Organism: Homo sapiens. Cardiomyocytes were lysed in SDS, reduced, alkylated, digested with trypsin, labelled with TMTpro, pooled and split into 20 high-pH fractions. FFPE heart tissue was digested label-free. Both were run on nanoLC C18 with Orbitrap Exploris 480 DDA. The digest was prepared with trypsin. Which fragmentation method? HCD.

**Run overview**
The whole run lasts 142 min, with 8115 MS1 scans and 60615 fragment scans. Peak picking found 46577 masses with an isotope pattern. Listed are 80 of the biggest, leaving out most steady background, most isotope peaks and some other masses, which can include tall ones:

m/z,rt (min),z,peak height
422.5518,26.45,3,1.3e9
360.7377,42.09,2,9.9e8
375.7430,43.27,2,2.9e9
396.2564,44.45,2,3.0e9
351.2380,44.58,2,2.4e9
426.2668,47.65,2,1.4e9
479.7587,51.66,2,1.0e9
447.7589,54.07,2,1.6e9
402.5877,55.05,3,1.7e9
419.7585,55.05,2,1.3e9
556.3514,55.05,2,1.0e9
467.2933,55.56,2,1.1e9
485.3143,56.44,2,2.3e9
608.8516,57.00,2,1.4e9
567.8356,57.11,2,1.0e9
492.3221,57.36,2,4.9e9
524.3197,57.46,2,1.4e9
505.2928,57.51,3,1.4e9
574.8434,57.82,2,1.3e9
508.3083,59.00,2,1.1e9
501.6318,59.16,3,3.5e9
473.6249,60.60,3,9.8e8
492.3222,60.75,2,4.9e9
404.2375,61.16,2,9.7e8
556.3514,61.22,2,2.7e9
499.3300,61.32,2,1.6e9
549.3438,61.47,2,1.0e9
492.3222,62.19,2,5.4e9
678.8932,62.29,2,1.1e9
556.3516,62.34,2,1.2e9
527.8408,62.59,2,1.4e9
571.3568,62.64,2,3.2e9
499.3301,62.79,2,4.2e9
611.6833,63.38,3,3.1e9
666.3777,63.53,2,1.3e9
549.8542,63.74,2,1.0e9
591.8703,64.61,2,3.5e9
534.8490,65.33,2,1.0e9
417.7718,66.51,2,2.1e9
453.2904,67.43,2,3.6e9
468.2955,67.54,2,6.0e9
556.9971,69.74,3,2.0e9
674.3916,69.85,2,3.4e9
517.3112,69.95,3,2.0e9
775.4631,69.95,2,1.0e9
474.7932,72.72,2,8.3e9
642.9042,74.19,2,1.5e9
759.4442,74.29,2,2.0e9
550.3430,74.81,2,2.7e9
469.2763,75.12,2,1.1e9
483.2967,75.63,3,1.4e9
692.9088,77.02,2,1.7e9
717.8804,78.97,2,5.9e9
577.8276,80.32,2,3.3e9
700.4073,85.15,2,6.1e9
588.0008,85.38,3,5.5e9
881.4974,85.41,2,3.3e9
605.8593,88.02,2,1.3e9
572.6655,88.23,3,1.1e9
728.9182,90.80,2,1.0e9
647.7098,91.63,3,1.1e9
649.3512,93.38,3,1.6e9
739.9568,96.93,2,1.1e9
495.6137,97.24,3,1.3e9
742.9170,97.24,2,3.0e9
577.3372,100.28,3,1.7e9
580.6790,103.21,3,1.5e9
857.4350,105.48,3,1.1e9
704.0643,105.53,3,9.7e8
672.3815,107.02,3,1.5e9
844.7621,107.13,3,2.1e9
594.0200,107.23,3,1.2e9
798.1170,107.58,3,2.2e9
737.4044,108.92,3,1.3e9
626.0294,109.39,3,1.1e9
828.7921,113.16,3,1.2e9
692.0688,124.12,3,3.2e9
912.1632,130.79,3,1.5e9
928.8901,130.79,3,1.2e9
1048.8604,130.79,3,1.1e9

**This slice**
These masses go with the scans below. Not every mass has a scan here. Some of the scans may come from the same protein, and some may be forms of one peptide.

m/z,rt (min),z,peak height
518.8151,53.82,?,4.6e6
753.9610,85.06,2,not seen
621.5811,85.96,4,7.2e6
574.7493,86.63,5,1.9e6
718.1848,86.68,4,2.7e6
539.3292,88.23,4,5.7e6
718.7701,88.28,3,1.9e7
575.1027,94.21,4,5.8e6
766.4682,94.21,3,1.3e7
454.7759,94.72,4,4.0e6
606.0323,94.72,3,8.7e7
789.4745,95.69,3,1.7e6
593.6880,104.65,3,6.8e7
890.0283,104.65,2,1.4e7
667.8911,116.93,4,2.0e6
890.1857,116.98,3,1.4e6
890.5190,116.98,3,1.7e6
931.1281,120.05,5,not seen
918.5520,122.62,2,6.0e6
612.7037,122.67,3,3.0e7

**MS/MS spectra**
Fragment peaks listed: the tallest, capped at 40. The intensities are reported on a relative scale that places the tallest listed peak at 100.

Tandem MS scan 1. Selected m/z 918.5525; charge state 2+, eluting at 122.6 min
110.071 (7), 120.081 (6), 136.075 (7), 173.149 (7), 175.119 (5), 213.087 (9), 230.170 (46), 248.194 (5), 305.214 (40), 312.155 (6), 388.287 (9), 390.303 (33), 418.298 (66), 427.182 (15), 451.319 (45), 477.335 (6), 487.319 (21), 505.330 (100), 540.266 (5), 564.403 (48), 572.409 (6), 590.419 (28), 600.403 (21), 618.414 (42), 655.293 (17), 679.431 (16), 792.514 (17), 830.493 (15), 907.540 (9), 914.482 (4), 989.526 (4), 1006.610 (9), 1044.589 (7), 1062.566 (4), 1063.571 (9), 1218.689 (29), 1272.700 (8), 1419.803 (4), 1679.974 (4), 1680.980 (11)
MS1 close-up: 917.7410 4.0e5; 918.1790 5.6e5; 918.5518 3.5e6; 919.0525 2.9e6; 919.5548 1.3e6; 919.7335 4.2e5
Fragment ions:
y1 +K(tmtpro): 451.319
y2 +L: 564.403
y3 +D: 679.431
y4 +L: 792.514
y5 +D: 907.540
y6 +V: 1006.610
y8 +PD: 1218.689
b1 +(tmtpro)-I: 418.298
b2 +S: 505.330
b3 +I: 618.414
b5 +PD: 830.493
b7 +VD: 1044.589
b9 +LD: 1272.700
b2-H2O: 487.319
b3-H2O: 600.403
a1: 390.303
a2: 477.335
a3: 590.419
int(PD): 213.087
int(PDV): 312.155
int(PDVD): 427.182
int(PDVDL): 540.266
int(PDVDLD): 655.293
tag ion: 305.214
Peptide matches:
* (tmtpro)-ISIPDVDLDLK(tmtpro) (confidence 99%)

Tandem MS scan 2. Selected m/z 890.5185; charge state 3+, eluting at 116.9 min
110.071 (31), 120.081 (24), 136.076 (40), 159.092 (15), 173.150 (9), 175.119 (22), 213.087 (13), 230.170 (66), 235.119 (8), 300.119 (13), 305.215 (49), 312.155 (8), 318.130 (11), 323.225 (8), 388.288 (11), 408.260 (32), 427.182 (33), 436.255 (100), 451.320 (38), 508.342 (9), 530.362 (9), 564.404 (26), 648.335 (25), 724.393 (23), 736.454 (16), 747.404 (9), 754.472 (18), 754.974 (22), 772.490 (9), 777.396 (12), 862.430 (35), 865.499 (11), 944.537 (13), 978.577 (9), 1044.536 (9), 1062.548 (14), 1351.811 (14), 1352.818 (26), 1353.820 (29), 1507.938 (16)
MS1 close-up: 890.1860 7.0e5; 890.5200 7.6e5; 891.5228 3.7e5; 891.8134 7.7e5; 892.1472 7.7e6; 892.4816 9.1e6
Fragment ions:
y1 +K(tmtpro): 451.320
y2 +L: 564.404
y4 +GD: 736.454
y5 +E: 865.499
y6 +I: 978.577
y8 +PK(tmtpro): 1507.938
y8(2+): 754.472
b1 +(tmtpro)-M: 436.255
b3 +PD: 648.335
b4 +V: 747.404
b5 +D: 862.430
b7 +IS: 1062.548
b7-H2O: 1044.536
a1: 408.260
int(PD): 213.087
int(PDV): 312.155
int(PDVD): 427.182
int(PK(tmtpro)): 530.362
int(PK(tmtpro)IE): 772.490
int(PK(tmtpro)IEGD): 944.537
tag ion: 305.215
y8(2+) iso1: 754.974
Peptide matches:
* (tmtpro)-MPDVDISVPK(tmtpro)IEGDLK(tmtpro) at M+1 (confidence 99%)

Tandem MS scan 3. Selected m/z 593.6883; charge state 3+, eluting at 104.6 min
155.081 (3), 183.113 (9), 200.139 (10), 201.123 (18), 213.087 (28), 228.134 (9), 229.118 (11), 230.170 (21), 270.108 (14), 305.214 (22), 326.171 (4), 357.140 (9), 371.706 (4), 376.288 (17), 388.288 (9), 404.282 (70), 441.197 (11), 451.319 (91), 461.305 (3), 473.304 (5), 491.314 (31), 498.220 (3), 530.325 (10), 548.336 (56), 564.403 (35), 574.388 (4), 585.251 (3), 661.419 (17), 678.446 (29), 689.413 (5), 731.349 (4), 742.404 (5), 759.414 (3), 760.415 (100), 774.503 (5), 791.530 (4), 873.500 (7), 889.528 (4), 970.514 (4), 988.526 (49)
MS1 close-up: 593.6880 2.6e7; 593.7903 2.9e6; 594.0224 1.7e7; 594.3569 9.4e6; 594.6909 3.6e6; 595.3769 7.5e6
Fragment ions:
y1 +K(tmtpro): 451.319
y2 +L: 564.403
y3 +N: 678.446
y4 +L: 791.530
b1 +(tmtpro)-V: 404.282
b2 +S: 491.314
b3 +G: 548.336
b5 +PD: 760.415
b6 +L: 873.500
b7 +D: 988.526
y3-NH3: 661.419
y4-NH3: 774.503
y5-NH3: 889.528
b2-H2O: 473.304
b3-H2O: 530.325
b5-H2O: 742.404
b7-H2O: 970.514
a1: 376.288
int(GP): 155.081
int(LN-CO): 200.139
int(DL-CO): 201.123
int(PD): 213.087
int(LN): 228.134
int(DL): 229.118
int(GPD): 270.108
int(PDL): 326.171
int(SGPD): 357.140
int(PDLD): 441.197
tag ion: 305.214
Peptide matches:
* (tmtpro)-VSGPDLDLNLK(tmtpro) (confidence 99%)

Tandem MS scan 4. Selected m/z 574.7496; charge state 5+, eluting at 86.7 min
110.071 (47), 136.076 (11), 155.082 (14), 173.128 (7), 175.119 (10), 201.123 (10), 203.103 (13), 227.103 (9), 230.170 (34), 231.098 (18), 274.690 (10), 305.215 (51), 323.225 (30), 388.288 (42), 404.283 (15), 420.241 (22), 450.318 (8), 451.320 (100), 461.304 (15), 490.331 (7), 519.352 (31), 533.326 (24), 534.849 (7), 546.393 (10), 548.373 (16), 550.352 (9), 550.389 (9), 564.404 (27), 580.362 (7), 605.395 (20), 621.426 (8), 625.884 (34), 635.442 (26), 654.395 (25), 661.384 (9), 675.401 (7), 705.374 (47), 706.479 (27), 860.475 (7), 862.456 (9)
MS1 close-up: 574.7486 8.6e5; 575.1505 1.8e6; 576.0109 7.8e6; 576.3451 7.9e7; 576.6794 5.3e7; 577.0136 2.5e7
Fragment ions:
y1 +K(tmtpro): 451.320
y2 +P: 548.373
y2(2+): 274.690
y3 +G: 605.395
y4(2+) +K(tmtpro): 519.352
b1 +(tmtpro)-V: 404.283
b2 +E: 533.326
b4 +GD: 705.374
b6(2+) +LK(tmtpro): 625.884
b7(2+) +G: 654.395
b11(2+): 860.475
tag ion: 305.215
Peptide matches:
* (tmtpro)-VEGDLK(tmtpro)GPEADIK(tmtpro)GPK(tmtpro) (confidence 99%)

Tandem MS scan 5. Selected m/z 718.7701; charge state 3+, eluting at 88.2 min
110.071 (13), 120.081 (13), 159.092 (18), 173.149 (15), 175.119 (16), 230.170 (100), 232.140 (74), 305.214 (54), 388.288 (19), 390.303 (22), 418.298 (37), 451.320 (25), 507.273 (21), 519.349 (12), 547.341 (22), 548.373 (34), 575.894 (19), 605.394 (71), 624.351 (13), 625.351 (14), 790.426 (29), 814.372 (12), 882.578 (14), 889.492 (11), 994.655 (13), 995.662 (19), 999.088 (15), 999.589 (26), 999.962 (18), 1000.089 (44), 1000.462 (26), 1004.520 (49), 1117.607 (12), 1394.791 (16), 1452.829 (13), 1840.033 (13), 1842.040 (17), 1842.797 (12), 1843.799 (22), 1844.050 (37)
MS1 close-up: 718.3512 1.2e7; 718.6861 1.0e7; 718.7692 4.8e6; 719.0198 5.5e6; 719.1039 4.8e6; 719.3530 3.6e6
Fragment ions:
y1 +K(tmtpro): 451.320
y2 +P: 548.373
y3 +G: 605.394
y4(2+) +K(tmtpro): 519.349
y5(2+) +L: 575.894
b1 +(tmtpro)-L: 418.298
b2 +E: 547.341
b5 +GGE: 790.426
b6 +V: 889.492
b7 +D: 1004.520
b8 +L: 1117.607
a1: 390.303
tag ion: 305.214
Peptide matches:
* (tmtpro)-LEGGEVDLK(tmtpro)GPK(tmtpro) (confidence 99%)

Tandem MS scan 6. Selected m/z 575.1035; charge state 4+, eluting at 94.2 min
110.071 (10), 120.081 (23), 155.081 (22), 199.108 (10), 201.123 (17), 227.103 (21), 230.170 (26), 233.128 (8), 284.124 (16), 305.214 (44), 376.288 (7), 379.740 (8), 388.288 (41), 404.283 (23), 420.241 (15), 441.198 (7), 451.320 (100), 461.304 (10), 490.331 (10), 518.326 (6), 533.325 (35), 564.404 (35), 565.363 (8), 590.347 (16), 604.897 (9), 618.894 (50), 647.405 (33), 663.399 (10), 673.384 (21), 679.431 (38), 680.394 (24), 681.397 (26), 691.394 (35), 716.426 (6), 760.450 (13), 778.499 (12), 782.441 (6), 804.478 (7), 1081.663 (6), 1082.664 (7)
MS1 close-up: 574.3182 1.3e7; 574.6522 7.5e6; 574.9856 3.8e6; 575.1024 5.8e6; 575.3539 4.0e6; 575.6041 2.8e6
Fragment ions:
y1 +K(tmtpro): 451.320
y2 +L: 564.404
y3 +D: 679.431
y4 +V: 778.499
b1 +(tmtpro)-V: 404.283
b2 +E: 533.325
b3 +G: 590.347
b4 +T: 691.394
b5 +L: 804.478
b6(2+) +K(tmtpro): 618.894
b7(2+) +G: 647.405
b9(2+) +PE: 760.450
b4-H2O: 673.384
a1: 376.288
a4: 663.399
int(GP): 155.081
int(PE-CO): 199.108
int(PE): 227.103
int(GPE): 284.124
int(PEVD): 441.198
int(K(tmtpro)G): 490.331
int(K(tmtpro)GPE): 716.426
tag ion: 305.214
Peptide matches:
* (tmtpro)-VEGTLK(tmtpro)GPEVDLK(tmtpro) (confidence 99%)

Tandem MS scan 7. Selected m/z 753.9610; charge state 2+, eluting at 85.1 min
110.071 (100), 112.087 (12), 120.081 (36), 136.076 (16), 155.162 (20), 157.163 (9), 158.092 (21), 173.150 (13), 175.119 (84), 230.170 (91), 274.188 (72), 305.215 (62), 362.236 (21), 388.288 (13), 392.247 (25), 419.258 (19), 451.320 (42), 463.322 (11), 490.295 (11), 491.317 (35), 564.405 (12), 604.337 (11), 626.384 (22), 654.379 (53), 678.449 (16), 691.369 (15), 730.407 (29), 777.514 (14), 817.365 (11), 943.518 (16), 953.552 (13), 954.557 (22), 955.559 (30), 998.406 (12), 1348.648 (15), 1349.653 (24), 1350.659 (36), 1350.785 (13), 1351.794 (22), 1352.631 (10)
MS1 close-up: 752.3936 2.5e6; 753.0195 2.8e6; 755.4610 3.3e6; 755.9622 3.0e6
Fragment ions:
y1 +K(tmtpro): 451.320
y2 +L: 564.405
y3 +N: 678.449
y4 +V: 777.514
b1 +(tmtpro)-G: 362.236
b5: 730.407
b7 +VN: 943.518
tag ion: 305.215
Peptide matches:
* (tmtpro)-GPGVDVNLK(tmtpro) (confidence 85%)
* other (confidence 15%)

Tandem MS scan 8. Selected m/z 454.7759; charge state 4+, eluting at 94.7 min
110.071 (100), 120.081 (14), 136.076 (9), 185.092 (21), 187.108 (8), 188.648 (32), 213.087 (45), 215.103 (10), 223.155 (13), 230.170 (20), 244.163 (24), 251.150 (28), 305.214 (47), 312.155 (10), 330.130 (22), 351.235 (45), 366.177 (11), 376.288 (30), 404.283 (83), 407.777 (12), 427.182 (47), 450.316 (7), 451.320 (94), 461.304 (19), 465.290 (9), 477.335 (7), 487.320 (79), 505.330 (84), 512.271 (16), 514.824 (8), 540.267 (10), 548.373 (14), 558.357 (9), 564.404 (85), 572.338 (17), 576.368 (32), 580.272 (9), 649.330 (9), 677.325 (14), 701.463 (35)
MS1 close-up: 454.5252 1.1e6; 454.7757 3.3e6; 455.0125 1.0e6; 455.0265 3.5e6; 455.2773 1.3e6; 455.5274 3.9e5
Fragment ions:
y1 +K(tmtpro): 451.320
y2 +L: 564.404
y3 +H: 701.463
y3(2+): 351.235
y4(2+) +L: 407.777
y5(2+) +D: 465.290
y6(2+) +V: 514.824
y7(2+) +D: 572.338
b1 +(tmtpro)-V: 404.283
b2 +T: 505.330
b3 +A: 576.368
b2-H2O: 487.320
b3-H2O: 558.357
a1: 376.288
a2: 477.335
a3: 548.373
int(PD-CO): 185.092
int(DV-CO): 187.108
int(PD): 213.087
int(DV): 215.103
int(LH-CO): 223.155
int(LH): 251.150
int(PDV): 312.155
int(DVD): 330.130
int(DLH): 366.177
int(PDVD): 427.182
int(PDVDL): 540.267
int(PDVDLH): 677.325
Imm-H: 110.071
tag ion: 305.214
Peptide matches:
* (tmtpro)-VTAPDVDLHLK(tmtpro) (confidence 99%)

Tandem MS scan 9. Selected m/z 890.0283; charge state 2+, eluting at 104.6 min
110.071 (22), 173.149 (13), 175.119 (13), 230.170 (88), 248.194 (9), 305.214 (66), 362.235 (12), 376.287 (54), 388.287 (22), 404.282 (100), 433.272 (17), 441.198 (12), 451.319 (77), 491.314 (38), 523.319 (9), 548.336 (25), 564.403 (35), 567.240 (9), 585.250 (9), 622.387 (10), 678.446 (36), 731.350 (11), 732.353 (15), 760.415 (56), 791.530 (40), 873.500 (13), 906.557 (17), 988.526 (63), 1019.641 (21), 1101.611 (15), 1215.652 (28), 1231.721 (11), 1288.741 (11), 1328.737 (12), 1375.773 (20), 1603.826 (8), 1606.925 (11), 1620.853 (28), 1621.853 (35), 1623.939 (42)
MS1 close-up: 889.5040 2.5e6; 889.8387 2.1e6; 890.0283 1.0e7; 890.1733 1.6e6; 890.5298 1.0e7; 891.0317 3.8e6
Same neutral mass as scan 3, at another charge and at about the same time. Recurring here: that scan's b3, b5, b6, b7, y1, y2, y3 and y4.
Fragment ions:
y1 +K(tmtpro): 451.319
y2 +L: 564.403
y3 +N: 678.446
y4 +L: 791.530
y5 +D: 906.557
y6 +L: 1019.641
y8 +PD: 1231.721
y9 +G: 1288.741
y10 +S: 1375.773
b1 +(tmtpro)-V: 404.282
b2 +S: 491.314
b3 +G: 548.336
b5 +PD: 760.415
b6 +L: 873.500
b7 +D: 988.526
b8 +L: 1101.611
b9 +N: 1215.652
b10 +L: 1328.737
a1: 376.287
int(PDLD): 441.198
tag ion: 305.214
Peptide matches:
* (tmtpro)-VSGPDLDLNLK(tmtpro) (confidence 99%)

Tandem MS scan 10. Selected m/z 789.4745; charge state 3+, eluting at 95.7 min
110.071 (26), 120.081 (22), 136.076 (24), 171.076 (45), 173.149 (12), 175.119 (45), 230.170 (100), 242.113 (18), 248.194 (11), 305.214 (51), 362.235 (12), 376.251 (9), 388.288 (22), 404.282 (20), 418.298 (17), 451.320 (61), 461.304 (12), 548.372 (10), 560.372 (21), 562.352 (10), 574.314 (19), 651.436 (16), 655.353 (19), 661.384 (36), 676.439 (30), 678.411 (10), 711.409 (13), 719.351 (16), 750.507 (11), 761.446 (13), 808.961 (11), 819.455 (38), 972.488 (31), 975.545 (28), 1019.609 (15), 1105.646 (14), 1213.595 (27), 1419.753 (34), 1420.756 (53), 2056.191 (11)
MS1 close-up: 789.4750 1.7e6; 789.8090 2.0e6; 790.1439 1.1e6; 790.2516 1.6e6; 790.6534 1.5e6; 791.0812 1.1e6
Fragment ions:
y1 +K(tmtpro): 451.320
y3 +SL: 651.436
y4 +V: 750.507
y7 +GPD: 1019.609
b1 +(tmtpro)-G: 362.235
b3 +PD: 574.314
b10(2+): 808.961
tag ion: 305.214
Peptide matches:
* (tmtpro)-GPDVK(tmtpro)LEGPDVSLK(tmtpro) (confidence 90%)

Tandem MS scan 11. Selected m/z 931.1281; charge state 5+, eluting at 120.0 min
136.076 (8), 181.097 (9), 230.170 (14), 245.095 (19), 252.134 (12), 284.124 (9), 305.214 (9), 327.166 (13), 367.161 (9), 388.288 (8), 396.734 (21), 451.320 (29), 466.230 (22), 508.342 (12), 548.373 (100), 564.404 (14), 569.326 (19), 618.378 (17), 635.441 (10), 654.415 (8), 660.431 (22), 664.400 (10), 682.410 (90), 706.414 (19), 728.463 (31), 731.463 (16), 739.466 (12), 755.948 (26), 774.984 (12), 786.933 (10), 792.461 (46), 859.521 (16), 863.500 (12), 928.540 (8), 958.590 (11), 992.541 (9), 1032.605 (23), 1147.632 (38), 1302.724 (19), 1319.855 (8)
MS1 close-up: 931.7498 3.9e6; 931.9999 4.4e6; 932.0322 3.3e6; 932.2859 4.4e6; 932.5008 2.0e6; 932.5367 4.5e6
Fragment ions:
y1 +K(tmtpro): 451.320
y2 +L: 564.404
y3 +A: 635.441
b7(2+): 706.414
b8(2+) +V: 755.948
tag ion: 305.214
Peptide matches:
* (tmtpro)-K(tmtpro)QGFDLNVPGGEIDASLK(tmtpro)APDVDVNIAGPDAALK(tmtpro) (confidence 60%)
* other (confidence 40%)
Probably co-isolated: (tmtpro)-YTLPPGVDPTQVSSSLSPEGTLTVEAPM(ox)PK(tmtpro) (4+, m/z 931.50): y2 548.373, b2 569.326, b3 682.410, y4 792.461, y5 863.500, y6 992.541, b7 1032.605, b8 1147.632

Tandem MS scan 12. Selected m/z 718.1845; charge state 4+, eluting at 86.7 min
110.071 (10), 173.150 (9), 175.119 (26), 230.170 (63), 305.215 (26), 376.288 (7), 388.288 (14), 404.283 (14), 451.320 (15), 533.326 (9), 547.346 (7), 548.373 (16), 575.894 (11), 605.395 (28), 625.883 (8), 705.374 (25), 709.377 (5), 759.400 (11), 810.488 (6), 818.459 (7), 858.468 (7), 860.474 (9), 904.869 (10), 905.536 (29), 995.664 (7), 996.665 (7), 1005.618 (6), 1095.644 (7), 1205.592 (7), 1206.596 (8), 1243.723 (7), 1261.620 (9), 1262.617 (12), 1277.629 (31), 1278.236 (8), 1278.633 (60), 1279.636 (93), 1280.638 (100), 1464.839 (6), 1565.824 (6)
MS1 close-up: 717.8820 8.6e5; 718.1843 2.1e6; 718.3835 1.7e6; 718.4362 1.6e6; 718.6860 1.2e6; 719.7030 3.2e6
Same neutral mass as scan 4, in a different charge state and at about the same time. The peaks in common include that scan's b1, b2, b4, b6(2+), b11(2+), y1, y2 and y3.
Fragment ions:
y1 +K(tmtpro): 451.320
y2 +P: 548.373
y3 +G: 605.395
y5(2+) +IK(tmtpro): 575.894
y10(2+): 810.488
b1 +(tmtpro)-V: 404.283
b2 +E: 533.326
b4 +GD: 705.374
b5 +L: 818.459
b6(2+) +K(tmtpro): 625.883
b11(2+): 860.474
a1: 376.288
tag ion: 305.215
Peptide matches:
* (tmtpro)-VEGDLK(tmtpro)GPEADIK(tmtpro)GPK(tmtpro) (confidence 99%)

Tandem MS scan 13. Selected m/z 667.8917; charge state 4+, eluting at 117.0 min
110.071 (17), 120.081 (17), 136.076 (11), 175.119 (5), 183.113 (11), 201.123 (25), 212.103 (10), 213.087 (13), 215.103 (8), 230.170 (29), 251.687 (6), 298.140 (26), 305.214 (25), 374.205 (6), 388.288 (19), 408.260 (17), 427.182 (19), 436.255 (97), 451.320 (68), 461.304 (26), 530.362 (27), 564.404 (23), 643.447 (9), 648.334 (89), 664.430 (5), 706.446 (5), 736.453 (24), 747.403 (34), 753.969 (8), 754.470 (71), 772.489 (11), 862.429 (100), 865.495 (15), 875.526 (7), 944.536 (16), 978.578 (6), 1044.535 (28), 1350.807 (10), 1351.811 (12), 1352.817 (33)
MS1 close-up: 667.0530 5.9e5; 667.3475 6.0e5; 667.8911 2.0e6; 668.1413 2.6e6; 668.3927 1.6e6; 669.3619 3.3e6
Fragment ions:
y1 +K(tmtpro): 451.320
y2 +L: 564.404
y4 +GD: 736.453
y5 +E: 865.495
y6 +I: 978.578
y8(2+) +PK(tmtpro): 754.470
b1 +(tmtpro)-M: 436.255
b3 +PD: 648.334
b4 +V: 747.403
b5 +D: 862.429
b7-H2O: 1044.535
a1: 408.260
int(IS-H2O): 183.113
int(IS): 201.123
int(PD): 213.087
int(DV): 215.103
int(PDVD): 427.182
int(PK(tmtpro)): 530.362
int(PK(tmtpro)I): 643.447
int(PK(tmtpro)IE): 772.489
int(PK(tmtpro)IEGD): 944.536
tag ion: 305.214
Peptide matches:
* (tmtpro)-MPDVDISVPK(tmtpro)IEGDLK(tmtpro) (confidence 99%)

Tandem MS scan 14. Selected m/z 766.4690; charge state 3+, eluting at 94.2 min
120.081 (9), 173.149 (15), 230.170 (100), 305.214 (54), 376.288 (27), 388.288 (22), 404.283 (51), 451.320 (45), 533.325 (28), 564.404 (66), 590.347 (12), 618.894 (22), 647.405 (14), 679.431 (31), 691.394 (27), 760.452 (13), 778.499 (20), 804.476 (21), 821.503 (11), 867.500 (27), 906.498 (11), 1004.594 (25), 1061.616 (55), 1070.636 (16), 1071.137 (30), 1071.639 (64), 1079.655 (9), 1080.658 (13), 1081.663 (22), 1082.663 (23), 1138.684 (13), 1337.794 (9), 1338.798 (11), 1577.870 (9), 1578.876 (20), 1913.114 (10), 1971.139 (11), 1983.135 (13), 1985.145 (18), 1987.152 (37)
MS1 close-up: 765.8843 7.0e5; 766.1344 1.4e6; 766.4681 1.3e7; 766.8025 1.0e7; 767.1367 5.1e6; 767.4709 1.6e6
Same neutral mass as scan 6, at another charge and at about the same time. Recurring here: that scan's b5, b6(2+), b7(2+), b9(2+), y1, y2, y3 and y4.
Fragment ions:
y1 +K(tmtpro): 451.320
y2 +L: 564.404
y3 +D: 679.431
y4 +V: 778.499
y6 +PE: 1004.594
y7 +G: 1061.616
b1 +(tmtpro)-V: 404.283
b2 +E: 533.325
b3 +G: 590.347
b4 +T: 691.394
b5 +L: 804.476
b6(2+) +K(tmtpro): 618.894
b7(2+) +G: 647.405
b9(2+) +PE: 760.452
b11(2+) +VD: 867.500
a1: 376.288
tag ion: 305.214
Peptide matches:
* (tmtpro)-VEGTLK(tmtpro)GPEVDLK(tmtpro) (confidence 99%)

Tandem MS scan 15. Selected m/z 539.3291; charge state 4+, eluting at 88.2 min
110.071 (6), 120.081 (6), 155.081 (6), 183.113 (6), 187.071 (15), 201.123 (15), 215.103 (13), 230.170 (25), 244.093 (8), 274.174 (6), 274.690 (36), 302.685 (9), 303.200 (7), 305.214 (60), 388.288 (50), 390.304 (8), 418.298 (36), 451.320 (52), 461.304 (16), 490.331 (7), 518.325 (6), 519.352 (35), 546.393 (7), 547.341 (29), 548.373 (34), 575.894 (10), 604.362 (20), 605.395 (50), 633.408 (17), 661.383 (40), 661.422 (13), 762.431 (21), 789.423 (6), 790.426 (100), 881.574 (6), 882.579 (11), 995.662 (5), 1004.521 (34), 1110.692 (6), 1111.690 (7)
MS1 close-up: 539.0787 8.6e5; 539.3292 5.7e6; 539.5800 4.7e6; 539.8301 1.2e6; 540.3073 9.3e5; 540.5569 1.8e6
The same neutral mass as scan 5, in a different charge state and at about the same time. Shared peaks include scan 5's b2, b5, b7, y1, y2, y3, y4(2+) and y5(2+).
Fragment ions:
y1 +K(tmtpro): 451.320
y2 +P: 548.373
y2(2+): 274.690
y3 +G: 605.395
y3(2+): 303.200
y4(2+) +K(tmtpro): 519.352
y5(2+) +L: 575.894
y6(2+) +D: 633.408
b1 +(tmtpro)-L: 418.298
b2 +E: 547.341
b3 +G: 604.362
b4 +G: 661.383
b5 +E: 790.426
b7 +VD: 1004.521
a1: 390.304
a5: 762.431
int(GP): 155.081
int(EG): 187.071
int(VD): 215.103
int(EGG): 244.093
int(K(tmtpro)G): 490.331
int(LK(tmtpro)): 546.393
int(DLK(tmtpro)): 661.422
tag ion: 305.214
Peptide matches:
* (tmtpro)-LEGGEVDLK(tmtpro)GPK(tmtpro) (confidence 99%)

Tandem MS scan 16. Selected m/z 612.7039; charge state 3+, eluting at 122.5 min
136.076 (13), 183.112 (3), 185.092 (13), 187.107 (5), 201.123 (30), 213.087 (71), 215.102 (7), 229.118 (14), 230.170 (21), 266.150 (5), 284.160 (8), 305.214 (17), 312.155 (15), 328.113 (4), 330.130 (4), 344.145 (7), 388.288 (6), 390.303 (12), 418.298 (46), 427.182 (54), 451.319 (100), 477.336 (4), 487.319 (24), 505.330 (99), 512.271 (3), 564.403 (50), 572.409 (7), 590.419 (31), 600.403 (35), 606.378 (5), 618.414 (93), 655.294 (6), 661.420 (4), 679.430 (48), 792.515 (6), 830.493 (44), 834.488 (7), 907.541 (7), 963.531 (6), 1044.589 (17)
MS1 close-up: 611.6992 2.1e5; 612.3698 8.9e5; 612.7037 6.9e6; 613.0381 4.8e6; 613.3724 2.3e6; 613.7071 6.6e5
Same neutral mass as scan 1, at another charge and at about the same time. The peaks in common include that scan's b3, b5, b7, y1, y2, y3, y4 and y5.
Fragment ions:
y1 +K(tmtpro): 451.319
y2 +L: 564.403
y3 +D: 679.430
y4 +L: 792.515
y5 +D: 907.541
b1 +(tmtpro)-I: 418.298
b2 +S: 505.330
b3 +I: 618.414
b5 +PD: 830.493
b7 +VD: 1044.589
y3-H2O: 661.420
b2-H2O: 487.319
b3-H2O: 600.403
a1: 390.303
a2: 477.336
a3: 590.419
int(SI-H2O): 183.112
int(PD-CO): 185.092
int(DV-CO): 187.107
int(SI): 201.123
int(PD): 213.087
int(DV): 215.102
int(DL): 229.118
int(PDV): 312.155
int(DVD): 330.130
int(DLD): 344.145
int(PDVD): 427.182
int(PDVDLD): 655.294
tag ion: 305.214
Peptide matches:
* (tmtpro)-ISIPDVDLDLK(tmtpro) (confidence 99%)

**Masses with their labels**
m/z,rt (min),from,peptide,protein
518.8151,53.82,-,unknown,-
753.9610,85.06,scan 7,(tmtpro)-GPGVDVNLK(tmtpro),AHNAK
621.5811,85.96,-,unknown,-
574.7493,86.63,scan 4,(tmtpro)-VEGDLK(tmtpro)GPEADIK(tmtpro)GPK(tmtpro),AHNAK
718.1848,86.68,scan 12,(tmtpro)-VEGDLK(tmtpro)GPEADIK(tmtpro)GPK(tmtpro),AHNAK
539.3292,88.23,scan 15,(tmtpro)-LEGGEVDLK(tmtpro)GPK(tmtpro),AHNAK
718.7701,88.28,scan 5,(tmtpro)-LEGGEVDLK(tmtpro)GPK(tmtpro),AHNAK
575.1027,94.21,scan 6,(tmtpro)-VEGTLK(tmtpro)GPEVDLK(tmtpro),AHNAK
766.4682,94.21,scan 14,(tmtpro)-VEGTLK(tmtpro)GPEVDLK(tmtpro),AHNAK
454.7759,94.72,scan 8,(tmtpro)-VTAPDVDLHLK(tmtpro),AHNAK
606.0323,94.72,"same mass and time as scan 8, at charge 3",(tmtpro)-VTAPDVDLHLK(tmtpro),AHNAK
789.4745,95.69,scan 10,(tmtpro)-GPDVK(tmtpro)LEGPDVSLK(tmtpro),AHNAK
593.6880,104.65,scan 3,(tmtpro)-VSGPDLDLNLK(tmtpro),AHNAK
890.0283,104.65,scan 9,(tmtpro)-VSGPDLDLNLK(tmtpro),AHNAK
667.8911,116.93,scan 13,(tmtpro)-MPDVDISVPK(tmtpro)IEGDLK(tmtpro),AHNAK
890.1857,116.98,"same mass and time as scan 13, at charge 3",(tmtpro)-MPDVDISVPK(tmtpro)IEGDLK(tmtpro),AHNAK
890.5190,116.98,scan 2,(tmtpro)-MPDVDISVPK(tmtpro)IEGDLK(tmtpro) at M+1,AHNAK
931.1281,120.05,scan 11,(tmtpro)-K(tmtpro)QGFDLNVPGGEIDASLK(tmtpro)APDVDVNIAGPDAALK(tmtpro) (uncertain),"AHNAK, if the peptide is right"
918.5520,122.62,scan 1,(tmtpro)-ISIPDVDLDLK(tmtpro),AHNAK
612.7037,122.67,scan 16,(tmtpro)-ISIPDVDLDLK(tmtpro),AHNAK

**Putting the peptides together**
- Scans 1, 2, 3, 4, 5, 6, 7, 8, 9, 10, 12, 13, 14, 15 and 16: 9 peptides of Neuroblast differentiation-associated protein AHNAK (AHNAK, Q09666). These scans cover residues 4746-4761, 4849-4859, 4874-4886, 4916-4926, 4937-4948, 5145-5160, 5268-5281, 5297-5307 and 5435-5443 of its 5890 residues. Scan 11 may belong here too.